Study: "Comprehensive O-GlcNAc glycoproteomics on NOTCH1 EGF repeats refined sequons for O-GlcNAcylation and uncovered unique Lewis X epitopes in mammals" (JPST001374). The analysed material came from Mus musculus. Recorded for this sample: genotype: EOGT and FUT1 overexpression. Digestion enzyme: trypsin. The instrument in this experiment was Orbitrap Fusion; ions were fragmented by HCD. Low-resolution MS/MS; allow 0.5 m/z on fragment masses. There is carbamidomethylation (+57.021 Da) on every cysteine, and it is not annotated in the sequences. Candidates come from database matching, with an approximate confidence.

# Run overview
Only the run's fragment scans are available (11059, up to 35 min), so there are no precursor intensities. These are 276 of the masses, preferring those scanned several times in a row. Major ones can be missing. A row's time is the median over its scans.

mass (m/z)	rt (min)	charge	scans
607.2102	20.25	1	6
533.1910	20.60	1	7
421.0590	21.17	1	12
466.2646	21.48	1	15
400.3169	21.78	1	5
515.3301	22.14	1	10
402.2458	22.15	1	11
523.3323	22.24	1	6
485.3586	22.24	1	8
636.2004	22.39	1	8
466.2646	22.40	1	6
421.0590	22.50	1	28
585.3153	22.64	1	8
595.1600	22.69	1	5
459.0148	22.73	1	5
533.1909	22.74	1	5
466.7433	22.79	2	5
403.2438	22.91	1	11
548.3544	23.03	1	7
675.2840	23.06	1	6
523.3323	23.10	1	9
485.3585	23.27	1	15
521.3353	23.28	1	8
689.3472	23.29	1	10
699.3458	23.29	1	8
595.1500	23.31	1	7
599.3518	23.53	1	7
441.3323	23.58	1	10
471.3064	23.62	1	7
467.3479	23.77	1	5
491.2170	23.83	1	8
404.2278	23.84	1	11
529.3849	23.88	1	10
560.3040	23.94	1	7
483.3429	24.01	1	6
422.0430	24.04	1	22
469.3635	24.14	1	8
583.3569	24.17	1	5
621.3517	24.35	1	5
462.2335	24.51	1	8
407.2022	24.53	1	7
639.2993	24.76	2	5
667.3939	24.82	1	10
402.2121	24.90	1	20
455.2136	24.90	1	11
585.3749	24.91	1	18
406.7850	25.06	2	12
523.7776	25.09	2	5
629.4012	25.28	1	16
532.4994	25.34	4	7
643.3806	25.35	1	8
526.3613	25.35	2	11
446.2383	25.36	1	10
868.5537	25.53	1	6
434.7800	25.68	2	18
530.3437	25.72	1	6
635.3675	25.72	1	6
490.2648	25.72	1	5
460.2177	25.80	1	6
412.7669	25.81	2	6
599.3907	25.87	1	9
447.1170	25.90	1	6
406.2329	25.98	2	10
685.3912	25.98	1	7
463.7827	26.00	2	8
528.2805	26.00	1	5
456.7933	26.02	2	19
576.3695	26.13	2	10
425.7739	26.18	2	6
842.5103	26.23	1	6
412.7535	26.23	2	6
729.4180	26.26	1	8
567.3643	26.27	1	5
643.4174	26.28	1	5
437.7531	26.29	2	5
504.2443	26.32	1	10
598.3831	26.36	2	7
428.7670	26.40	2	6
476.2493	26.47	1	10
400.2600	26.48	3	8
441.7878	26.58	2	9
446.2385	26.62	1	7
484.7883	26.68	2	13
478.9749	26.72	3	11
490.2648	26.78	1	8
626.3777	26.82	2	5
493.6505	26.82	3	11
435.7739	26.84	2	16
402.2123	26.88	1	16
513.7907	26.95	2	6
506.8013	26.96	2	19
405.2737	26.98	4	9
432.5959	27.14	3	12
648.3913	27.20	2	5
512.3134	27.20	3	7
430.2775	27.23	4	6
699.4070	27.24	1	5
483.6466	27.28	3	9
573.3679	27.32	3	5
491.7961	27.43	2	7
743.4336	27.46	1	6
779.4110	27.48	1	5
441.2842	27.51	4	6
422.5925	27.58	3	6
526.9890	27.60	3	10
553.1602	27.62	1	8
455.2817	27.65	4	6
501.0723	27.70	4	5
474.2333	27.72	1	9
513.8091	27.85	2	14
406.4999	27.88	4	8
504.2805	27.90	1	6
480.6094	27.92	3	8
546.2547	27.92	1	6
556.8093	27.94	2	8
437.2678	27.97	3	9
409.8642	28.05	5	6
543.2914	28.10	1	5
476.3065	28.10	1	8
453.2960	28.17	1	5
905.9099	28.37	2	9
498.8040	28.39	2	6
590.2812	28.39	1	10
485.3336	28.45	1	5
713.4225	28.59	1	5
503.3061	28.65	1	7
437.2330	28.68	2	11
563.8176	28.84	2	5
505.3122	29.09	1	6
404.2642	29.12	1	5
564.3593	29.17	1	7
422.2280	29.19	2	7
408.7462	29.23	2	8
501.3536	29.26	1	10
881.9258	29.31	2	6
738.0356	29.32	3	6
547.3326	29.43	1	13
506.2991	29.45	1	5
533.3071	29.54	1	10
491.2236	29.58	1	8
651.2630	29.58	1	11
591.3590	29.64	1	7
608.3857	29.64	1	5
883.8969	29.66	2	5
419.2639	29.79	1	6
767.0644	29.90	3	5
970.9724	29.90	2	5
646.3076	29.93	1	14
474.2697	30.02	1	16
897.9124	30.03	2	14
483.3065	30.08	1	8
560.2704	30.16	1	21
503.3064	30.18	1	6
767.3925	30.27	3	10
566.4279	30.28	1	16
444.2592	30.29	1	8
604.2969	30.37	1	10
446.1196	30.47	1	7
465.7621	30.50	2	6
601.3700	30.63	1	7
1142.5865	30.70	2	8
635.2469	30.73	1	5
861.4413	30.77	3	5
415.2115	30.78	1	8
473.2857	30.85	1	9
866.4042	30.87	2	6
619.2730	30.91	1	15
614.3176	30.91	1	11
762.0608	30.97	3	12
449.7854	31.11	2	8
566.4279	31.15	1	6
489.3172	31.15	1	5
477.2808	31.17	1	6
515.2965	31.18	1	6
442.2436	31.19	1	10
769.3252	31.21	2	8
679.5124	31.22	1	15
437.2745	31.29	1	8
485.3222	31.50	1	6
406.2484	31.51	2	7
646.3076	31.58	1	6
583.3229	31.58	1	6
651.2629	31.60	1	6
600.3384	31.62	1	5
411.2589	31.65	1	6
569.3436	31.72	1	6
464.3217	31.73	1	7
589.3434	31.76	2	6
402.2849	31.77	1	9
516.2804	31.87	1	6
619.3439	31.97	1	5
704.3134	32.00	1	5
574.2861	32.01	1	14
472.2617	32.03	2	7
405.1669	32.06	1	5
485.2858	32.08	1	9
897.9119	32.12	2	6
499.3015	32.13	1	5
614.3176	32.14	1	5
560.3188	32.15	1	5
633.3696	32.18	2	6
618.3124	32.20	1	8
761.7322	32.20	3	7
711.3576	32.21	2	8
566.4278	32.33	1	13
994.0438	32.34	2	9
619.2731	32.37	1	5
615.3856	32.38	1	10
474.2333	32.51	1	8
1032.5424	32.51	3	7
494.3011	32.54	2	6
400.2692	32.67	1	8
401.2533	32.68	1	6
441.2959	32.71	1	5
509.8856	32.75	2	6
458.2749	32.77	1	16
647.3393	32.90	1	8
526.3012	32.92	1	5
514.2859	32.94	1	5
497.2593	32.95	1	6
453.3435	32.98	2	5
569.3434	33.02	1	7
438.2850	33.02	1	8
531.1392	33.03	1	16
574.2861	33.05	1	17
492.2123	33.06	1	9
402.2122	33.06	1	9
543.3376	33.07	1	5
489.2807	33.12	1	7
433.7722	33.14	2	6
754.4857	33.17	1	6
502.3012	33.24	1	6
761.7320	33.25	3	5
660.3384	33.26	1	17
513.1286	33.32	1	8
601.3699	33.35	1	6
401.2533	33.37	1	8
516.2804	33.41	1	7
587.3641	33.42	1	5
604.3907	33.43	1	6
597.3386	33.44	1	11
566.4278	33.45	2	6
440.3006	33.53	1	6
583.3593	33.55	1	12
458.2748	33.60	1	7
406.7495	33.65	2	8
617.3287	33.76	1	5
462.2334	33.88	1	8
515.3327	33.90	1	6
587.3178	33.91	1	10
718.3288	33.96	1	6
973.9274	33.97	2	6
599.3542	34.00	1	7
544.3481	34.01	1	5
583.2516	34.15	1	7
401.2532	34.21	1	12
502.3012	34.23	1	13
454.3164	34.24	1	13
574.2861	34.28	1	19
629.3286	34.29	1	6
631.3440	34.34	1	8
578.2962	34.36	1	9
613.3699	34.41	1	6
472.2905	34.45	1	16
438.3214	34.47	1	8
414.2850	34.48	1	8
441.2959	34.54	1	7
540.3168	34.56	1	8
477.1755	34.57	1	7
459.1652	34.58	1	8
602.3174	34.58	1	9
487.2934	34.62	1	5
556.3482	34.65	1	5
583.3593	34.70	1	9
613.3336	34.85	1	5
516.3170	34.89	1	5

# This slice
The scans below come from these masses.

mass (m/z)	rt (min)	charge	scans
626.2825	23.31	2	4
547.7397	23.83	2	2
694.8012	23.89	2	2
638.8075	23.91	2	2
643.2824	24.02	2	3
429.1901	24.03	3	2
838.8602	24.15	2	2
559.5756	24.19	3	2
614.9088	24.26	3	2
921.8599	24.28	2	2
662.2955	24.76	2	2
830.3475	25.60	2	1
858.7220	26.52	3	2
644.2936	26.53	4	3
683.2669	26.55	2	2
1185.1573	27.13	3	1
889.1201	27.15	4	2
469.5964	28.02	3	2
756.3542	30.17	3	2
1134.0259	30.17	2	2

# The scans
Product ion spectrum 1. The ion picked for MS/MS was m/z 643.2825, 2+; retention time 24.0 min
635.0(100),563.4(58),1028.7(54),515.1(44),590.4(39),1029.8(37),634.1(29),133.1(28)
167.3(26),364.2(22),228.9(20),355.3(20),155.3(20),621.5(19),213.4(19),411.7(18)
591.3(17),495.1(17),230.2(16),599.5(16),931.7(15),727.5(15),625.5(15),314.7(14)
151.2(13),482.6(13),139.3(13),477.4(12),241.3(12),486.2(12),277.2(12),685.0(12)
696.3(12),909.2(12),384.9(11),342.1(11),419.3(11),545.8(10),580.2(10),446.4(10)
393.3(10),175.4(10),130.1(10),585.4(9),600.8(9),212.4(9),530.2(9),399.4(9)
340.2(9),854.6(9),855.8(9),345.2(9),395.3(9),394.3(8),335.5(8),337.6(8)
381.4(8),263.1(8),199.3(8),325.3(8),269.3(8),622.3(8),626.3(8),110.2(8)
Sequence: CPPGFHGPTCR (0.99)
Assignments: 175.4 is y1 | 590.4 is y5 | 727.5 is y6 | 931.7 is y8 | 1028.7 is y9 | 515.1 is y9^2 | 563.4 is y10^2 | 355.3 is b3 | 696.3 is b6 | 419.3 is y3-17 | 133.1 is a1 | 230.2 is a2 | 110.2 is H immonium | 591.3 is y5 M+1 | 1029.8 is y9 M+1

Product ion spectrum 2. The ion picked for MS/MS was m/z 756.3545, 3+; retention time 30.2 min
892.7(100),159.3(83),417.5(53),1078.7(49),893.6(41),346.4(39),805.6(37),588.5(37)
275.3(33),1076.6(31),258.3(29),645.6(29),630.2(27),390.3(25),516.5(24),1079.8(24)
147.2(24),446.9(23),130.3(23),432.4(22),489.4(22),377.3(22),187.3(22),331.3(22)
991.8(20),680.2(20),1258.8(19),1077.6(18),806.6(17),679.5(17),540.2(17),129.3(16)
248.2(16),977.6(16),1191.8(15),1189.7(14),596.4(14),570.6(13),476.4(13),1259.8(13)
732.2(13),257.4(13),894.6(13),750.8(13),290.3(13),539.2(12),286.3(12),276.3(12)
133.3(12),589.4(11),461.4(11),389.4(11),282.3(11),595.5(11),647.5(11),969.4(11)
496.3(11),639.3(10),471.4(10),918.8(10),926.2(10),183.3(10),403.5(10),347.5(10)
Sequence: SGWTGVNCDVLSVSCEVAAQK (0.99)
Assignments: 147.2 is y1 | 275.3 is y2 | 346.4 is y3 | 417.5 is y4 | 516.5 is y5 | 645.6 is y6 | 805.6 is y7 | 403.5 is y7^2 | 892.7 is y8 | 446.9 is y8^2 | 991.8 is y9 | 1078.7 is y10 | 540.2 is y10^2 | 1191.8 is y11 | 596.4 is y11^2 | 918.8 is y17^2 | 969.4 is y18^2 | 331.3 is b3 | 432.4 is b4 | 489.4 is b5 | 588.5 is b6 | 977.6 is b9 | 1076.6 is b10 | 539.2 is b10^2 | 1189.7 is b11 | 595.5 is b11^2 | 732.2 is b14^2 | 926.2 is b17^2 | 129.3 is y1-18 | 130.3 is y1-17 | 257.4 is y2-18 | 258.3 is y2-17 | 471.4 is b5-18 | 1258.8 is b12-18 | 630.2 is b12-18^2 | 679.5 is b13-18^2 | 461.4 is a5 | 750.8 is p-18^3 | 159.3 is W immonium | 589.4 is b6 M+1 | 806.6 is y7 M+1 | 893.6 is y8 M+1 | 1077.6 is b10 M+1 | 1079.8 is y10 M+1 | 1259.8 is b12-18 M+1

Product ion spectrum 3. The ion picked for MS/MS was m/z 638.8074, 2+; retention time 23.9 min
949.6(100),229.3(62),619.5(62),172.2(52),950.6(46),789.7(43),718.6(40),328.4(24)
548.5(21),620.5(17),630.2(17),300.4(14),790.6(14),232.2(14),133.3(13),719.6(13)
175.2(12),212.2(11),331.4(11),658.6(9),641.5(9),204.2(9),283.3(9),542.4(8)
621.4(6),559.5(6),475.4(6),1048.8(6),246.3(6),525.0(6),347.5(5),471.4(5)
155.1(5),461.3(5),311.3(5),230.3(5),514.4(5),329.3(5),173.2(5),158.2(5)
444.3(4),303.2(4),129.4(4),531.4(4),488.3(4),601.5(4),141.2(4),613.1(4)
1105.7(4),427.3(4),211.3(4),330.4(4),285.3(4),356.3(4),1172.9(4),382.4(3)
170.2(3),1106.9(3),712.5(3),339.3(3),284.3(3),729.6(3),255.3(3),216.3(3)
Sequence: NGGVCAVASNTAR (0.99)
Assignments: 175.2 is y1 | 246.3 is y2 | 347.5 is y3 | 461.3 is y4 | 548.5 is y5 | 619.5 is y6 | 718.6 is y7 | 789.7 is y8 | 949.6 is y9 | 475.4 is y9^2 | 1048.8 is y10 | 525.0 is y10^2 | 1105.7 is y11 | 172.2 is b2 | 229.3 is b3 | 328.4 is b4 | 488.3 is b5 | 559.5 is b6 | 658.6 is b7 | 729.6 is b8 | 158.2 is y1-17 | 601.5 is y6-18 | 155.1 is b2-17 | 211.3 is b3-18 | 212.2 is b3-17 | 311.3 is b4-17 | 471.4 is b5-17 | 542.4 is b6-17 | 641.5 is b7-17 | 712.5 is b8-17 | 300.4 is a4 | 630.2 is p-18^2 | 620.5 is y6 M+1 | 719.6 is y7 M+1 | 790.6 is y8 M+1 | 950.6 is y9 M+1 | 1106.9 is y11 M+1

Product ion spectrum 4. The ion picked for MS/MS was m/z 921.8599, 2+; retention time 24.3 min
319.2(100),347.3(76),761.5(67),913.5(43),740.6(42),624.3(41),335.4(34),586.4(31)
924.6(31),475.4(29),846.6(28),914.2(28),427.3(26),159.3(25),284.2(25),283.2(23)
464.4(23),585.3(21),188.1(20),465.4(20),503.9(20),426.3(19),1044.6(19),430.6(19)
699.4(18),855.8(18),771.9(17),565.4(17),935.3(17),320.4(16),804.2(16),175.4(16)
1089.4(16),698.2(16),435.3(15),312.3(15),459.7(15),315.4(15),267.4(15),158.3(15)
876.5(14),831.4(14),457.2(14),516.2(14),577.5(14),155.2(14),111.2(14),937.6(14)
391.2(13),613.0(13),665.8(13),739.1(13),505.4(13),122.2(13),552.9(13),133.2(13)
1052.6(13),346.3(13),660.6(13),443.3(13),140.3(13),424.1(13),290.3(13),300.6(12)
Sequence: CWQTNTQYHCECR (0.99)
Assignments: 175.4 is y1 | 335.4 is y2 | 464.4 is y3 | 624.3 is y4 | 761.5 is y5 | 924.6 is y6 | 1052.6 is y7 | 577.5 is y8^2 | 347.3 is b2 | 475.4 is b3 | 158.3 is y1-17 | 457.2 is b3-18 | 133.2 is a1 | 319.2 is a2 | 159.3 is W immonium

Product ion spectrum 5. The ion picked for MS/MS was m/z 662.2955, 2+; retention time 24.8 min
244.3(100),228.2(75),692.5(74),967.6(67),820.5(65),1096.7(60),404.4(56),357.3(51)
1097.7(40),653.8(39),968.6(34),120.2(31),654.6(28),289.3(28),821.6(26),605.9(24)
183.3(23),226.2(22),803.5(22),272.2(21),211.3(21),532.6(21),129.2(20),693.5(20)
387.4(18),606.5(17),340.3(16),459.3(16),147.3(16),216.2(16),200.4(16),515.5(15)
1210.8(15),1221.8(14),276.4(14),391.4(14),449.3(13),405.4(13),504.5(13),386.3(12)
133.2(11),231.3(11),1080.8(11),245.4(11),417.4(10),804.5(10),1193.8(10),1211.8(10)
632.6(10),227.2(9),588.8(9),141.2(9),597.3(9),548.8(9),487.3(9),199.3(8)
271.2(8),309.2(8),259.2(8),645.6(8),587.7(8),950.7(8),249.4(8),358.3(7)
Sequence: INEFQCQCPK (0.99)
Assignments: 147.3 is y1 | 244.3 is y2 | 404.4 is y3 | 532.6 is y4 | 692.5 is y5 | 820.5 is y6 | 967.6 is y7 | 1096.7 is y8 | 548.8 is y8^2 | 1210.8 is y9 | 605.9 is y9^2 | 228.2 is b2 | 357.3 is b3 | 504.5 is b4 | 632.6 is b5 | 1080.8 is b8 | 386.3 is y3-18 | 387.4 is y3-17 | 515.5 is y4-17 | 803.5 is y6-17 | 950.7 is y7-17 | 211.3 is b2-17 | 340.3 is b3-17 | 487.3 is b4-17 | 200.4 is a2 | 120.2 is F immonium | 358.3 is b3 M+1 | 405.4 is y3 M+1 | 693.5 is y5 M+1 | 804.5 is y6-17 M+1 | 821.6 is y6 M+1 | 968.6 is y7 M+1 | 1097.7 is y8 M+1 | 1211.8 is y9 M+1

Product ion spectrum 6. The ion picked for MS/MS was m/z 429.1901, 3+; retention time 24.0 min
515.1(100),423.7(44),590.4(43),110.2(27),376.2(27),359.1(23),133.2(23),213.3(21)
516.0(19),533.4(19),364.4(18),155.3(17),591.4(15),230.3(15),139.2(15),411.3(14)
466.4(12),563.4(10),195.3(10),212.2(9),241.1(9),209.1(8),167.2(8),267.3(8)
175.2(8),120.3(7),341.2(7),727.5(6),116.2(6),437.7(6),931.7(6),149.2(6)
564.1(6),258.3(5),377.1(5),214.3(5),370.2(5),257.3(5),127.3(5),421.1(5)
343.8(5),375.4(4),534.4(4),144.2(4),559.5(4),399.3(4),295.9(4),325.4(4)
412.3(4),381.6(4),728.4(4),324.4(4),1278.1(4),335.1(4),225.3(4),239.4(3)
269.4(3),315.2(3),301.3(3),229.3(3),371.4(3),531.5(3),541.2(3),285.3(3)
Same neutral mass as scan 1, in a different charge state and at about the same time. Shared peaks include that scan's y1, y5, y6, y8, y9^2 and y10^2.
Sequence: CPPGFHGPTCR (0.99)
Assignments: 175.2 is y1 | 335.1 is y2 | 533.4 is y4 | 267.3 is y4^2 | 590.4 is y5 | 295.9 is y5^2 | 727.5 is y6 | 364.4 is y6^2 | 437.7 is y7^2 | 931.7 is y8 | 466.4 is y8^2 | 515.1 is y9^2 | 563.4 is y10^2 | 376.2 is y10^3 | 258.3 is b2 | 559.5 is b5 | 133.2 is a1 | 230.3 is a2 | 423.7 is p-18^3 | 110.2 is H immonium | 120.3 is F immonium | 534.4 is y4 M+1 | 591.4 is y5 M+1 | 728.4 is y6 M+1

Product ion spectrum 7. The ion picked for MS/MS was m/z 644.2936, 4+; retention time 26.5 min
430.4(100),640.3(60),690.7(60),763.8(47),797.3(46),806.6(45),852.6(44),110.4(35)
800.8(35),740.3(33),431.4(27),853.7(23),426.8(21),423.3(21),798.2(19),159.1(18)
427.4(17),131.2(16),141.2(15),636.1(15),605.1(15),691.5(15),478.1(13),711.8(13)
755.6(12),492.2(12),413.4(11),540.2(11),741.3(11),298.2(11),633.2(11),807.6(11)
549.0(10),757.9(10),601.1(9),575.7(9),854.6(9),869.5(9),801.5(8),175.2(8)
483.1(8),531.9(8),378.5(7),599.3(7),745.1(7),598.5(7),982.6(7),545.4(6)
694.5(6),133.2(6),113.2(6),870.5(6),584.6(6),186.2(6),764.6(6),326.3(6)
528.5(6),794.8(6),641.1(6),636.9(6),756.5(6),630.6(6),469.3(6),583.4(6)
Sequence: GTQGVHCEINVDDCHPPLDPASR (0.99)
Assignments: 175.2 is y1 | 430.4 is y4 | 545.4 is y5 | 755.6 is y7 | 378.5 is y7^2 | 852.6 is y8 | 633.2 is y11^2 | 690.7 is y12^2 | 797.3 is y14^2 | 531.9 is y14^3 | 711.8 is y18^3 | 763.8 is y20^3 | 159.1 is b2 | 869.5 is b8 | 982.6 is b9 | 492.2 is b9^2 | 549.0 is b10^2 | 598.5 is b11^2 | 800.8 is b22^3 | 413.4 is y4-17 | 528.5 is y5-17 | 141.2 is b2-18 | 326.3 is b4-18 | 131.2 is a2 | 740.3 is y13^2 or b7 | 110.4 is H immonium | 431.4 is y4 M+1 | 756.5 is y7 M+1 | 870.5 is b8 M+1

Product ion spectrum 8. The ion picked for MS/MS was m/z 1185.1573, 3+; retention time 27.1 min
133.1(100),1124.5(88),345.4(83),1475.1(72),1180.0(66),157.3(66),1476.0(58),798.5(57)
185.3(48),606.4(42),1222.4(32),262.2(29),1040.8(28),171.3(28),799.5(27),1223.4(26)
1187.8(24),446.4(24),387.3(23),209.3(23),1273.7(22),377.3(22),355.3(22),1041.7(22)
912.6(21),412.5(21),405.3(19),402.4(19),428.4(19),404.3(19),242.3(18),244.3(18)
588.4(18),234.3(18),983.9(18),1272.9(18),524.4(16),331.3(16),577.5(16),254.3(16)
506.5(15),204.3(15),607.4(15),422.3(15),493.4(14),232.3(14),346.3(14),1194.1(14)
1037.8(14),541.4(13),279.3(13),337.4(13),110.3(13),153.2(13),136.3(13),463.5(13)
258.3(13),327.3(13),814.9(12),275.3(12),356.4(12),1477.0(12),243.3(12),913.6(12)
Sequence: AICTCPSGYTGPACSQDVDECALGANPCEHAGK (0.99)
Assignments: 204.3 is y2 | 275.3 is y3 | 412.5 is y4 | 541.4 is y5 | 798.5 is y7 | 912.6 is y8 | 577.5 is y11^2 | 1222.4 is y23^2 | 1272.9 is y24^2 | 983.9 is y28^3 | 185.3 is b2 | 345.4 is b3 | 446.4 is b4 | 606.4 is b5 | 258.3 is y3-17 | 524.4 is y5-17 | 327.3 is b3-18 | 428.4 is b4-18 | 588.4 is b5-18 | 157.3 is a2 | 110.3 is H immonium | 136.3 is Y immonium | 607.4 is b5 M+1 | 799.5 is y7 M+1 | 913.6 is y8 M+1

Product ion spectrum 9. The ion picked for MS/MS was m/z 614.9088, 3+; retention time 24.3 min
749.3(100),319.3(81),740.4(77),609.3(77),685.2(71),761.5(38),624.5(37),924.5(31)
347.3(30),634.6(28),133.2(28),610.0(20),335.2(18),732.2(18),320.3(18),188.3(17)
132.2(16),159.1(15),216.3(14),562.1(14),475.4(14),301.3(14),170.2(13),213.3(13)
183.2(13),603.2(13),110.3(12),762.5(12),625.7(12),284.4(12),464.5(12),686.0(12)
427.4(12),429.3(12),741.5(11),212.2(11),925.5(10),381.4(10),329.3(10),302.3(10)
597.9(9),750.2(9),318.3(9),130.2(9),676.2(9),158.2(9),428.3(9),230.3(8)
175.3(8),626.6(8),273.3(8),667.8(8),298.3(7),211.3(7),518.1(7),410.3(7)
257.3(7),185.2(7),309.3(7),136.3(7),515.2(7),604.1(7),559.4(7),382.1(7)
Same neutral mass as scan 4, in a different charge state and at about the same time. Recurring here: that scan's b2, b3, y1, y2, y3, y4, y5 and y6.
Sequence: CWQTNTQYHCECR (0.99)
Assignments: 175.3 is y1 | 335.2 is y2 | 464.5 is y3 | 624.5 is y4 | 761.5 is y5 | 381.4 is y5^2 | 924.5 is y6 | 634.6 is y9^2 | 685.2 is y10^2 | 749.3 is y11^2 | 562.1 is y12^3 | 347.3 is b2 | 475.4 is b3 | 158.2 is y1-17 | 318.3 is y2-17 | 518.1 is y7-18^2 | 329.3 is b2-18 | 559.4 is b4-17 | 133.2 is a1 | 319.3 is a2 | 609.3 is p-18^3 | 110.3 is H immonium | 136.3 is Y immonium | 159.1 is W immonium | 762.5 is y5 M+1 | 925.5 is y6 M+1

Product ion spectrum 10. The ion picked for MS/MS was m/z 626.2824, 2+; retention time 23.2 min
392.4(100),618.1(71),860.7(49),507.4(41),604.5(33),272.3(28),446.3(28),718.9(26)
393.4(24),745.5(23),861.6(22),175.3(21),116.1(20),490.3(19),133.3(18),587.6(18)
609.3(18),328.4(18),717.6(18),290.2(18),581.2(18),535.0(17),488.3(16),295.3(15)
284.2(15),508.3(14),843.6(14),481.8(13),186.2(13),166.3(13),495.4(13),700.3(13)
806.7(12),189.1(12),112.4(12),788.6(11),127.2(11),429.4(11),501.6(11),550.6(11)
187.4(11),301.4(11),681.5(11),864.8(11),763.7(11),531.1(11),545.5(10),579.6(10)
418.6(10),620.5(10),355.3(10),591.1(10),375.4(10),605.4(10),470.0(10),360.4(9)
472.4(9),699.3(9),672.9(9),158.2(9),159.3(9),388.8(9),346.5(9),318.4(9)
Sequence: RCESVIN[+0.9840]GCR (0.98)
Assignments: 175.3 is y1 | 392.4 is y3 | 507.4 is y4 | 620.5 is y5 | 806.7 is y7 | 446.3 is b3 | 745.5 is b6 | 860.7 is b7 | 158.2 is y1-17 | 490.3 is y4-17 | 429.4 is b3-17 | 393.4 is y3 M+1 | 508.3 is y4 M+1 | 861.6 is b7 M+1

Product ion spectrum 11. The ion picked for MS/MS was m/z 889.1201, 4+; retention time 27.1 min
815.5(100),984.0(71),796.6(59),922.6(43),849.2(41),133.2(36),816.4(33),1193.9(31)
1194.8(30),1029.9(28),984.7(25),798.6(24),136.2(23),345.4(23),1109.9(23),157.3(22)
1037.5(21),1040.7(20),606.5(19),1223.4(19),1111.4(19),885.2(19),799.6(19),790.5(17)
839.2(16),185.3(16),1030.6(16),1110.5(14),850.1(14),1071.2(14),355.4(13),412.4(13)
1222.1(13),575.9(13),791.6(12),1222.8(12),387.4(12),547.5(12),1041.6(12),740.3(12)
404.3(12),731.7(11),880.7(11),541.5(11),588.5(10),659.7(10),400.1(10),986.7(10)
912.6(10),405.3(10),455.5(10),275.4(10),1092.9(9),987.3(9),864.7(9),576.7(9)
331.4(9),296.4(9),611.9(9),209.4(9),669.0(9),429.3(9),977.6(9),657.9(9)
Same neutral mass as scan 8, in a different charge state and at about the same time. The peaks in common include scan 8's b3, b5, y3, y4, y5, y7, y8 and y23^2.
Sequence: AICTCPSGYTGPACSQDVDECALGANPCEHAGK (0.99)
Assignments: 275.4 is y3 | 412.4 is y4 | 541.5 is y5 | 798.6 is y7 | 400.1 is y7^2 | 912.6 is y8 | 1040.7 is y10 | 864.7 is y16^2 | 1029.9 is y19^2 | 1109.9 is y20^2 | 1193.9 is y22^2 | 1222.1 is y23^2 | 185.3 is b2 | 345.4 is b3 | 606.5 is b5 | 790.5 is b7 | 588.5 is b5-18 | 157.3 is a2 | 136.2 is Y immonium | 1041.6 is y10 M+1

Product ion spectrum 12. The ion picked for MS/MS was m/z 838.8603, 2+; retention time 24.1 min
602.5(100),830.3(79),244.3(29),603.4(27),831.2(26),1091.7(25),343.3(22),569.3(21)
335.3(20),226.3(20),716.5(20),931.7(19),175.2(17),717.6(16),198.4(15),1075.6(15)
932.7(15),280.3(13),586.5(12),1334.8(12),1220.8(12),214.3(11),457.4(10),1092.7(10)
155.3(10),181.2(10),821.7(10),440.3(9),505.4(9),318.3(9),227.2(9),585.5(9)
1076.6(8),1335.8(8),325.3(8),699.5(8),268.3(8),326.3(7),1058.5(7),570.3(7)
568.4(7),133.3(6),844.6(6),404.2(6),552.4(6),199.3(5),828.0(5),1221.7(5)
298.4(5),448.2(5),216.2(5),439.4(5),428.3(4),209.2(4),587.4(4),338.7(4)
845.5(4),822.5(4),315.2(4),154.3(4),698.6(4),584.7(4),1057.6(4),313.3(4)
Sequence: QDVNECSQNPGLCR (0.99)
Assignments: 175.2 is y1 | 335.3 is y2 | 505.4 is y4 | 602.5 is y5 | 716.5 is y6 | 844.6 is y7 | 931.7 is y8 | 1091.7 is y9 | 1220.8 is y10 | 1334.8 is y11 | 244.3 is b2 | 343.3 is b3 | 457.4 is b4 | 586.5 is b5 | 1075.6 is b9 | 318.3 is y2-17 | 585.5 is y5-17 | 698.6 is y6-18 | 699.5 is y6-17 | 226.3 is b2-18 | 325.3 is b3-18 | 439.4 is b4-18 | 440.3 is b4-17 | 568.4 is b5-18 | 569.3 is b5-17 | 1057.6 is b9-18 | 1058.5 is b9-17 | 216.2 is a2 | 315.2 is a3 | 830.3 is p-18^2 | 570.3 is b5-17 M+1 | 587.4 is b5 M+1 | 603.4 is y5 M+1 | 845.5 is y7 M+1 | 932.7 is y8 M+1 | 1076.6 is b9 M+1 | 1092.7 is y9 M+1 | 1221.7 is y10 M+1 | 1335.8 is y11 M+1

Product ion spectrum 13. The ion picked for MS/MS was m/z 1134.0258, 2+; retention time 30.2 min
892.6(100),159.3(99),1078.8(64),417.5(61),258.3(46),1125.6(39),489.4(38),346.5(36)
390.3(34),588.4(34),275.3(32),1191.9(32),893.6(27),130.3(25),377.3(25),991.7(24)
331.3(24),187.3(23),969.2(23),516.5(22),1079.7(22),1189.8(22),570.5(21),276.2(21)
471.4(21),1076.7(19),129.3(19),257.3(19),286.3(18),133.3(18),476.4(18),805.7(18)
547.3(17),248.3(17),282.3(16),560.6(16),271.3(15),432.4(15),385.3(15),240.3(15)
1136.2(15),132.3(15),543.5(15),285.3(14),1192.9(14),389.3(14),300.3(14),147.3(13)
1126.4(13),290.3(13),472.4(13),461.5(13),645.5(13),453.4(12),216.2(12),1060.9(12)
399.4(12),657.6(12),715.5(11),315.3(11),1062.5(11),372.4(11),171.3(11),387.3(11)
The same neutral mass as scan 2, at another charge and at about the same time. Shared peaks include that scan's y5, y6, y7, y8, y9, y10, y11 and y18^2.
Sequence: SGWTGVNCDVLSVSCEVAAQK (0.99)
Assignments: 147.3 is y1 | 275.3 is y2 | 346.5 is y3 | 417.5 is y4 | 516.5 is y5 | 645.5 is y6 | 805.7 is y7 | 892.6 is y8 | 991.7 is y9 | 1078.8 is y10 | 1191.9 is y11 | 969.2 is y18^2 | 331.3 is b3 | 432.4 is b4 | 489.4 is b5 | 588.4 is b6 | 1076.7 is b10 | 1189.8 is b11 | 129.3 is y1-18 | 130.3 is y1-17 | 257.3 is y2-18 | 258.3 is y2-17 | 399.4 is y4-18 | 471.4 is b5-18 | 570.5 is b6-18 | 560.6 is a6 | 159.3 is W immonium | 893.6 is y8 M+1 | 1079.7 is y10 M+1 | 1192.9 is y11 M+1

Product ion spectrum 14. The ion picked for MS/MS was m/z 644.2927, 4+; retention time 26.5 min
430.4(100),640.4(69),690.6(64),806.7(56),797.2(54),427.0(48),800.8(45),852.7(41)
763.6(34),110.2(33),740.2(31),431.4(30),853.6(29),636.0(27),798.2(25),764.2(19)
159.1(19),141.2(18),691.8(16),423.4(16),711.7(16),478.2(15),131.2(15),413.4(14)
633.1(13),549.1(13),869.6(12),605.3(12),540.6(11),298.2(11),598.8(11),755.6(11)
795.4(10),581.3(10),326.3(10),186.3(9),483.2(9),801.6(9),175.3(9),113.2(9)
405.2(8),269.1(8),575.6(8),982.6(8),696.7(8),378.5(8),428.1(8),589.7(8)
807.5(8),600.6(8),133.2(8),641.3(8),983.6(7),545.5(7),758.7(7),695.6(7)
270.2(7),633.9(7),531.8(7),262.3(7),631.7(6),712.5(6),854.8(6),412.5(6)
Same precursor as scan 7 and at about the same time. Recurring here: that scan's y7^2, y8, y11^2, y12^2, y14^2, y14^3, y18^3 and y20^3.
Sequence: GTQGVHCEINVDDCHPPLDPASR (0.99)
Assignments: 175.3 is y1 | 262.3 is y2 | 430.4 is y4 | 545.5 is y5 | 755.6 is y7 | 378.5 is y7^2 | 852.7 is y8 | 427.0 is y8^2 | 575.6 is y10^2 | 633.1 is y11^2 | 690.6 is y12^2 | 797.2 is y14^2 | 531.8 is y14^3 | 711.7 is y18^3 | 763.6 is y20^3 | 159.1 is b2 | 869.6 is b8 | 982.6 is b9 | 549.1 is b10^2 | 800.8 is b22^3 | 413.4 is y4-17 | 141.2 is b2-18 | 269.1 is b3-18 | 326.3 is b4-18 | 131.2 is a2 | 740.2 is y13^2 or b7 | 110.2 is H immonium | 431.4 is y4 M+1

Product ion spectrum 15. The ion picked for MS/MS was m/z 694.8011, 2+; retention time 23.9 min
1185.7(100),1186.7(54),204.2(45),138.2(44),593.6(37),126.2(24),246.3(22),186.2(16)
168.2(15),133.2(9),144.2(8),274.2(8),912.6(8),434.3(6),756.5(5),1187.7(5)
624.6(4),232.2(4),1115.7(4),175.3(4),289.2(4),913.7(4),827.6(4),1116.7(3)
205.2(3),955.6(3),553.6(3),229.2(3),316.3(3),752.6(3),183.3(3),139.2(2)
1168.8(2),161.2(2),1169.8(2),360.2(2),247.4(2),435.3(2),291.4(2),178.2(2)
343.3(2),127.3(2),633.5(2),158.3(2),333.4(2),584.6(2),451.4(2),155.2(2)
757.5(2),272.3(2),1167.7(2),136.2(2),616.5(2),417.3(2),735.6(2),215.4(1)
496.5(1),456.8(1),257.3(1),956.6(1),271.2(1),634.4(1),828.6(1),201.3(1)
Sequence: no confident match

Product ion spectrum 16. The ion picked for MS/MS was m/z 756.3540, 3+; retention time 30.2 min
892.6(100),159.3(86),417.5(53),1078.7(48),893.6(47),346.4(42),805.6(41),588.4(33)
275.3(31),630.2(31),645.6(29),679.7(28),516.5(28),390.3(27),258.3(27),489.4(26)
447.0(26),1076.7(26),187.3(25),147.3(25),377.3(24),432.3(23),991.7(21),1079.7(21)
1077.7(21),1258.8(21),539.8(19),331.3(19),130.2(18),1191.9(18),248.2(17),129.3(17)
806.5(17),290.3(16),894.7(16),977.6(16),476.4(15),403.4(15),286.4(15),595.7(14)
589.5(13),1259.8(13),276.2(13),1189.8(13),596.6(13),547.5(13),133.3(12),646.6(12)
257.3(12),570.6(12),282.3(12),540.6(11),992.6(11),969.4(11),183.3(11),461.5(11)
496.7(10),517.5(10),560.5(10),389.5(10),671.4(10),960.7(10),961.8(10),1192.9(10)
Same precursor as scan 2 and at about the same time. Shared peaks include that scan's y7, y7^2, y8, y8^2, y9, y10, y11 and y18^2.
Sequence: SGWTGVNCDVLSVSCEVAAQK (0.99)
Assignments: 147.3 is y1 | 275.3 is y2 | 346.4 is y3 | 417.5 is y4 | 516.5 is y5 | 645.6 is y6 | 805.6 is y7 | 403.4 is y7^2 | 892.6 is y8 | 447.0 is y8^2 | 991.7 is y9 | 496.7 is y9^2 | 1078.7 is y10 | 1191.9 is y11 | 969.4 is y18^2 | 331.3 is b3 | 432.3 is b4 | 489.4 is b5 | 588.4 is b6 | 977.6 is b9 | 1076.7 is b10 | 1189.8 is b11 | 595.7 is b11^2 | 129.3 is y1-18 | 130.2 is y1-17 | 257.3 is y2-18 | 258.3 is y2-17 | 570.6 is b6-18 | 1258.8 is b12-18 | 630.2 is b12-18^2 | 679.7 is b13-18^2 | 560.5 is a6 | 159.3 is W immonium | 517.5 is y5 M+1 | 589.5 is b6 M+1 | 646.6 is y6 M+1 | 806.5 is y7 M+1 | 893.6 is y8 M+1 | 992.6 is y9 M+1 | 1077.7 is b10 M+1 | 1079.7 is y10 M+1 | 1192.9 is y11 M+1 | 1259.8 is b12-18 M+1

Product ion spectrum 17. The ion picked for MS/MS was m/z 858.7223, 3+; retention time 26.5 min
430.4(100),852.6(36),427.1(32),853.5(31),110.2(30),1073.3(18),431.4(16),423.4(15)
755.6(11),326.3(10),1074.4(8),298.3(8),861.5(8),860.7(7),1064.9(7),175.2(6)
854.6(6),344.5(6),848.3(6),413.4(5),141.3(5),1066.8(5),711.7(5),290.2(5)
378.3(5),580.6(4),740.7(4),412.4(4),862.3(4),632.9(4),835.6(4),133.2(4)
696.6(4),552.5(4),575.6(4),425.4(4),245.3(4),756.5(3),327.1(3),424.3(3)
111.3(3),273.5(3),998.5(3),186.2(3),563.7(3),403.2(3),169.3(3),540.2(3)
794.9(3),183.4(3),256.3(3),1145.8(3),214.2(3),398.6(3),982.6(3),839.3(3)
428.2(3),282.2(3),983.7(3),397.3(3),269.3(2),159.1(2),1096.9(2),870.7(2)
The same neutral mass as scan 7, at another charge and at about the same time. Shared peaks include scan 7's b2, b9, y1, y4, y7, y8 and y11^2.
Sequence: GTQGVHCEINVDDCHPPLDPASR (0.99)
Assignments: 175.2 is y1 | 430.4 is y4 | 755.6 is y7 | 852.6 is y8 | 427.1 is y8^2 | 632.9 is y11^2 | 1066.8 is y18^2 | 159.1 is b2 | 344.5 is b4 | 580.6 is b6 | 982.6 is b9 | 1073.3 is b19^2 | 245.3 is y2-17 | 412.4 is y4-18 | 269.3 is b3-18 | 326.3 is b4-18 | 425.4 is b5-18 | 110.2 is H immonium | 431.4 is y4 M+1 | 756.5 is y7 M+1

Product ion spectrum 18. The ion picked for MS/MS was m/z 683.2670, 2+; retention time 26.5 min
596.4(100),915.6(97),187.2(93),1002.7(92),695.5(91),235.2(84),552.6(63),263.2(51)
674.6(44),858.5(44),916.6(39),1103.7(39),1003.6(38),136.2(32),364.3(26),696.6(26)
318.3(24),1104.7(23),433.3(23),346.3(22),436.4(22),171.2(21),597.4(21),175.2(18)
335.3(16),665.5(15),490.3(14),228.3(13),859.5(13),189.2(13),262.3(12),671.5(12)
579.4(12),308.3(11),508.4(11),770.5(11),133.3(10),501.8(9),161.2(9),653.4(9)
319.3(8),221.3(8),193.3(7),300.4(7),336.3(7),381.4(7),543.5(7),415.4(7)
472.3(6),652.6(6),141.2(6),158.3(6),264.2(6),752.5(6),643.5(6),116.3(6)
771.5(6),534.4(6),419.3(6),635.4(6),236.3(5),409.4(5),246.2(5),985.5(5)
Sequence: DM[+15.9949]TSGYVCTCR (0.99)
Assignments: 175.2 is y1 | 335.3 is y2 | 436.4 is y3 | 596.4 is y4 | 695.5 is y5 | 858.5 is y6 | 915.6 is y7 | 1002.7 is y8 | 501.8 is y8^2 | 1103.7 is y9 | 552.6 is y9^2 | 263.2 is b2 | 364.3 is b3 | 508.4 is b5 | 671.5 is b6 | 770.5 is b7 | 158.3 is y1-17 | 318.3 is y2-17 | 419.3 is y3-17 | 579.4 is y4-17 | 985.5 is y8-17 | 543.5 is y9-18^2 | 246.2 is b2-17 | 346.3 is b3-18 | 433.3 is b4-18 | 490.3 is b5-18 | 653.4 is b6-18 | 752.5 is b7-18 | 235.2 is a2 | 643.5 is a6 | 674.6 is p-18^2 | 136.2 is Y immonium | 597.4 is y4 M+1 | 696.6 is y5 M+1 | 771.5 is b7 M+1 | 859.5 is y6 M+1 | 916.6 is y7 M+1 | 1003.6 is y8 M+1 | 1104.7 is y9 M+1

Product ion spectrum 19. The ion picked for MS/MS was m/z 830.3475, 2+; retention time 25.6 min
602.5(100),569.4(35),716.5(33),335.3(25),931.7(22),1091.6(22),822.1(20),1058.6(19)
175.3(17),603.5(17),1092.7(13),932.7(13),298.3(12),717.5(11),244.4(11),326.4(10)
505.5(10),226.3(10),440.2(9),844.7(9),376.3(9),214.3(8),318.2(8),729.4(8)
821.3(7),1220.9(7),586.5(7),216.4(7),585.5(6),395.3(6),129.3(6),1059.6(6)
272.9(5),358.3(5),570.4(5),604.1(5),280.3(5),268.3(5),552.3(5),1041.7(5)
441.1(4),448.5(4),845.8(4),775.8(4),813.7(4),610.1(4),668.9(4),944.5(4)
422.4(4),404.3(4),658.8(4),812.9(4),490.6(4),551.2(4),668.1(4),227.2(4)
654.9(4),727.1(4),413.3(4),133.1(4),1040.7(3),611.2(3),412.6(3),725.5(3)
Compared with scan 12, this peptide measures about 17.03 Da lighter. Recurring here: that scan's y1, y2, y4, y5, y6, y7, y8 and y9. Shifted by that mass: scan 12's b2 to 227.2, b3 to 326.4, b4 to 440.2, b5 to 569.4, b9 to 1058.6.
Sequence: [-17.0265]-QDVNECSQNPGLCR (0.99)
Assignments: 175.3 is y1 | 335.3 is y2 | 448.5 is y3 | 505.5 is y4 | 602.5 is y5 | 716.5 is y6 | 844.7 is y7 | 931.7 is y8 | 1091.6 is y9 | 668.1 is y11^2 | 227.2 is b2 | 326.4 is b3 | 440.2 is b4 | 569.4 is b5 | 729.4 is b6 | 944.5 is b8 | 1058.6 is b9 | 318.2 is y2-17 | 585.5 is y5-17 | 422.4 is b4-18 | 552.3 is b5-17 | 1040.7 is b9-18 | 1041.7 is b9-17 | 298.3 is a3 | 570.4 is b5 M+1 | 603.5 is y5 M+1 | 717.5 is y6 M+1 | 845.8 is y7 M+1 | 932.7 is y8 M+1 | 1059.6 is b9 M+1 | 1092.7 is y9 M+1

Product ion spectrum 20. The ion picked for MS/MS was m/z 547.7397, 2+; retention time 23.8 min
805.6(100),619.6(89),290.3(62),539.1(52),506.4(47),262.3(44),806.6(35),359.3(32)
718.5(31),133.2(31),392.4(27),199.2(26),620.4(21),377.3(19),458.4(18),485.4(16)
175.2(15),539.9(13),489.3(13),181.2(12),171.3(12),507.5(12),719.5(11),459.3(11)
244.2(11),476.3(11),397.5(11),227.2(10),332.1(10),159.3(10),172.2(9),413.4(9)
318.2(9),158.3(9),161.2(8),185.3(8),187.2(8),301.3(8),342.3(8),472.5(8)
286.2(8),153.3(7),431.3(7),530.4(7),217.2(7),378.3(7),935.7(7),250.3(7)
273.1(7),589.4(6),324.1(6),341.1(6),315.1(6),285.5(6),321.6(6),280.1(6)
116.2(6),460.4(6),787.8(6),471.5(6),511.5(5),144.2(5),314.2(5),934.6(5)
Sequence: CESVINGCR (0.99)
Assignments: 175.2 is y1 | 392.4 is y3 | 506.4 is y4 | 619.6 is y5 | 718.5 is y6 | 805.6 is y7 | 934.6 is y8 | 290.3 is b2 | 377.3 is b3 | 476.3 is b4 | 589.4 is b5 | 158.3 is y1-17 | 359.3 is b3-18 | 458.4 is b4-18 | 133.2 is a1 | 262.3 is a2 | 539.1 is p-18^2 | 378.3 is b3 M+1 | 507.5 is y4 M+1 | 620.4 is y5 M+1 | 719.5 is y6 M+1 | 806.6 is y7 M+1

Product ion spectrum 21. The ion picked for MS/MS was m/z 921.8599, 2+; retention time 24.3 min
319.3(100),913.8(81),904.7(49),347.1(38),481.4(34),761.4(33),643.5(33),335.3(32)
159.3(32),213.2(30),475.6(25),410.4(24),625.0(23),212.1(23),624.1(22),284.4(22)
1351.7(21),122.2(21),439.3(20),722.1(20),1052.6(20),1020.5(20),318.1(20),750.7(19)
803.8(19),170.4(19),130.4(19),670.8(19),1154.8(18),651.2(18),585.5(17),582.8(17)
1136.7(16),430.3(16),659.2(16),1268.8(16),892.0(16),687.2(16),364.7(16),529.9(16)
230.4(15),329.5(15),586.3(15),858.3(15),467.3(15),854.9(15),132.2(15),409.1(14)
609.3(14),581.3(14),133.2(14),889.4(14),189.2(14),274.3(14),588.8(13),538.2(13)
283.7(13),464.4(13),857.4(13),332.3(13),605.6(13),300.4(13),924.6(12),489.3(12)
Same precursor as scan 4 and at about the same time. Recurring here: scan 4's b2, y2, y3, y4, y5, y6 and y7.
Sequence: CWQTNTQYHCECR (0.99)
Assignments: 335.3 is y2 | 464.4 is y3 | 624.1 is y4 | 761.4 is y5 | 924.6 is y6 | 1052.6 is y7 | 347.1 is b2 | 319.3 is a2 | 1351.7 is y10-17 or a10 | 913.8 is p-17^2 | 159.3 is W immonium

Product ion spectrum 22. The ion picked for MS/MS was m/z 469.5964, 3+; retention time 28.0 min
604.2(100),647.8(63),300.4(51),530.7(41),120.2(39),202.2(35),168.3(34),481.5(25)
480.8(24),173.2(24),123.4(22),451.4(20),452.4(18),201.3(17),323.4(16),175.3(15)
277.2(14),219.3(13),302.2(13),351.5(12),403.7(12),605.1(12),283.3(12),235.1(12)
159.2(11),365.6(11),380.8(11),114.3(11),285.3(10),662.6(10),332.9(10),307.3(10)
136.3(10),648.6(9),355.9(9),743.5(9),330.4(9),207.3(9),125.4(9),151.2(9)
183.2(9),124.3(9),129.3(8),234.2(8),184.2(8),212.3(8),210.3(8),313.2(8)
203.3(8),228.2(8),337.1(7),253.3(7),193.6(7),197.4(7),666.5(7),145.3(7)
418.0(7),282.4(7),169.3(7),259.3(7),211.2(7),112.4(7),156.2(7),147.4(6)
Sequence: LSFVTVDSNLRR (0.80)
Assignments: 175.3 is y1 | 323.4 is y5^2 | 380.8 is y6^2 | 480.8 is y8^2 | 530.7 is y9^2 | 604.2 is y10^2 | 647.8 is y11^2 | 201.3 is b2 | 183.2 is b2-18 | 330.4 is b3-18 | 173.2 is a2 | 120.2 is F immonium

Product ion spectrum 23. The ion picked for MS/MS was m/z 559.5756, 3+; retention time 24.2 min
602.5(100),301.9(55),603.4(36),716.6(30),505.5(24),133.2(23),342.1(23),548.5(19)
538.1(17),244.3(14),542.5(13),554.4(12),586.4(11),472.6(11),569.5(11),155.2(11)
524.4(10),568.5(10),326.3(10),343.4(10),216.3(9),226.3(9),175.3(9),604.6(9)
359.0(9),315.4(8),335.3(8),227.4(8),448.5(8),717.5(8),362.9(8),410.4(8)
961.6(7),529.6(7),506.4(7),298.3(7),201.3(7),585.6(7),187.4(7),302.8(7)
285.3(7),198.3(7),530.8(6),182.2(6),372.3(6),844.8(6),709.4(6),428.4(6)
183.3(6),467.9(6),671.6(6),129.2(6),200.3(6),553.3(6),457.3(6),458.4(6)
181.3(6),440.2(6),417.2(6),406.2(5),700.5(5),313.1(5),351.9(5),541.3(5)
Same neutral mass as scan 12, at another charge and at about the same time. Shared peaks include scan 12's b2, b3, b5, y1, y2, y4, y5 and y6.
Sequence: QDVNECSQNPGLCR (0.99)
Assignments: 175.3 is y1 | 335.3 is y2 | 448.5 is y3 | 505.5 is y4 | 602.5 is y5 | 301.9 is y5^2 | 716.6 is y6 | 359.0 is y6^2 | 244.3 is b2 | 343.4 is b3 | 586.4 is b5 | 961.6 is b8 | 226.3 is b2-18 | 326.3 is b3-17 | 568.5 is b5-18 | 569.5 is b5-17 | 472.6 is b8-18^2 | 216.3 is a2 | 315.4 is a3 | 506.4 is y4 M+1 | 603.4 is y5 M+1

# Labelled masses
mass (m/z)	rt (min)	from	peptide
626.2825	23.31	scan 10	RCESVIN[+0.9840]GCR
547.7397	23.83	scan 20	CESVINGCR
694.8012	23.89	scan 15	unlabelled
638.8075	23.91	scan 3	NGGVCAVASNTAR
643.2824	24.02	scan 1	CPPGFHGPTCR
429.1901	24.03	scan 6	CPPGFHGPTCR
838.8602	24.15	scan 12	QDVNECSQNPGLCR
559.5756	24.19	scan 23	QDVNECSQNPGLCR
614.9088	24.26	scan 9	CWQTNTQYHCECR
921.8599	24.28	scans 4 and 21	CWQTNTQYHCECR
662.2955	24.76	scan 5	INEFQCQCPK
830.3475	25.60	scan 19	[-17.0265]-QDVNECSQNPGLCR
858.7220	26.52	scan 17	GTQGVHCEINVDDCHPPLDPASR
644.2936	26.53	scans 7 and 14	GTQGVHCEINVDDCHPPLDPASR
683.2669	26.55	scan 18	DM[+15.9949]TSGYVCTCR
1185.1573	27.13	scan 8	AICTCPSGYTGPACSQDVDECALGANPCEHAGK
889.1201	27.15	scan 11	AICTCPSGYTGPACSQDVDECALGANPCEHAGK
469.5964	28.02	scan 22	LSFVTVDSNLRR (uncertain)
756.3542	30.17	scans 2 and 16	SGWTGVNCDVLSVSCEVAAQK
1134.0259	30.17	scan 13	SGWTGVNCDVLSVSCEVAAQK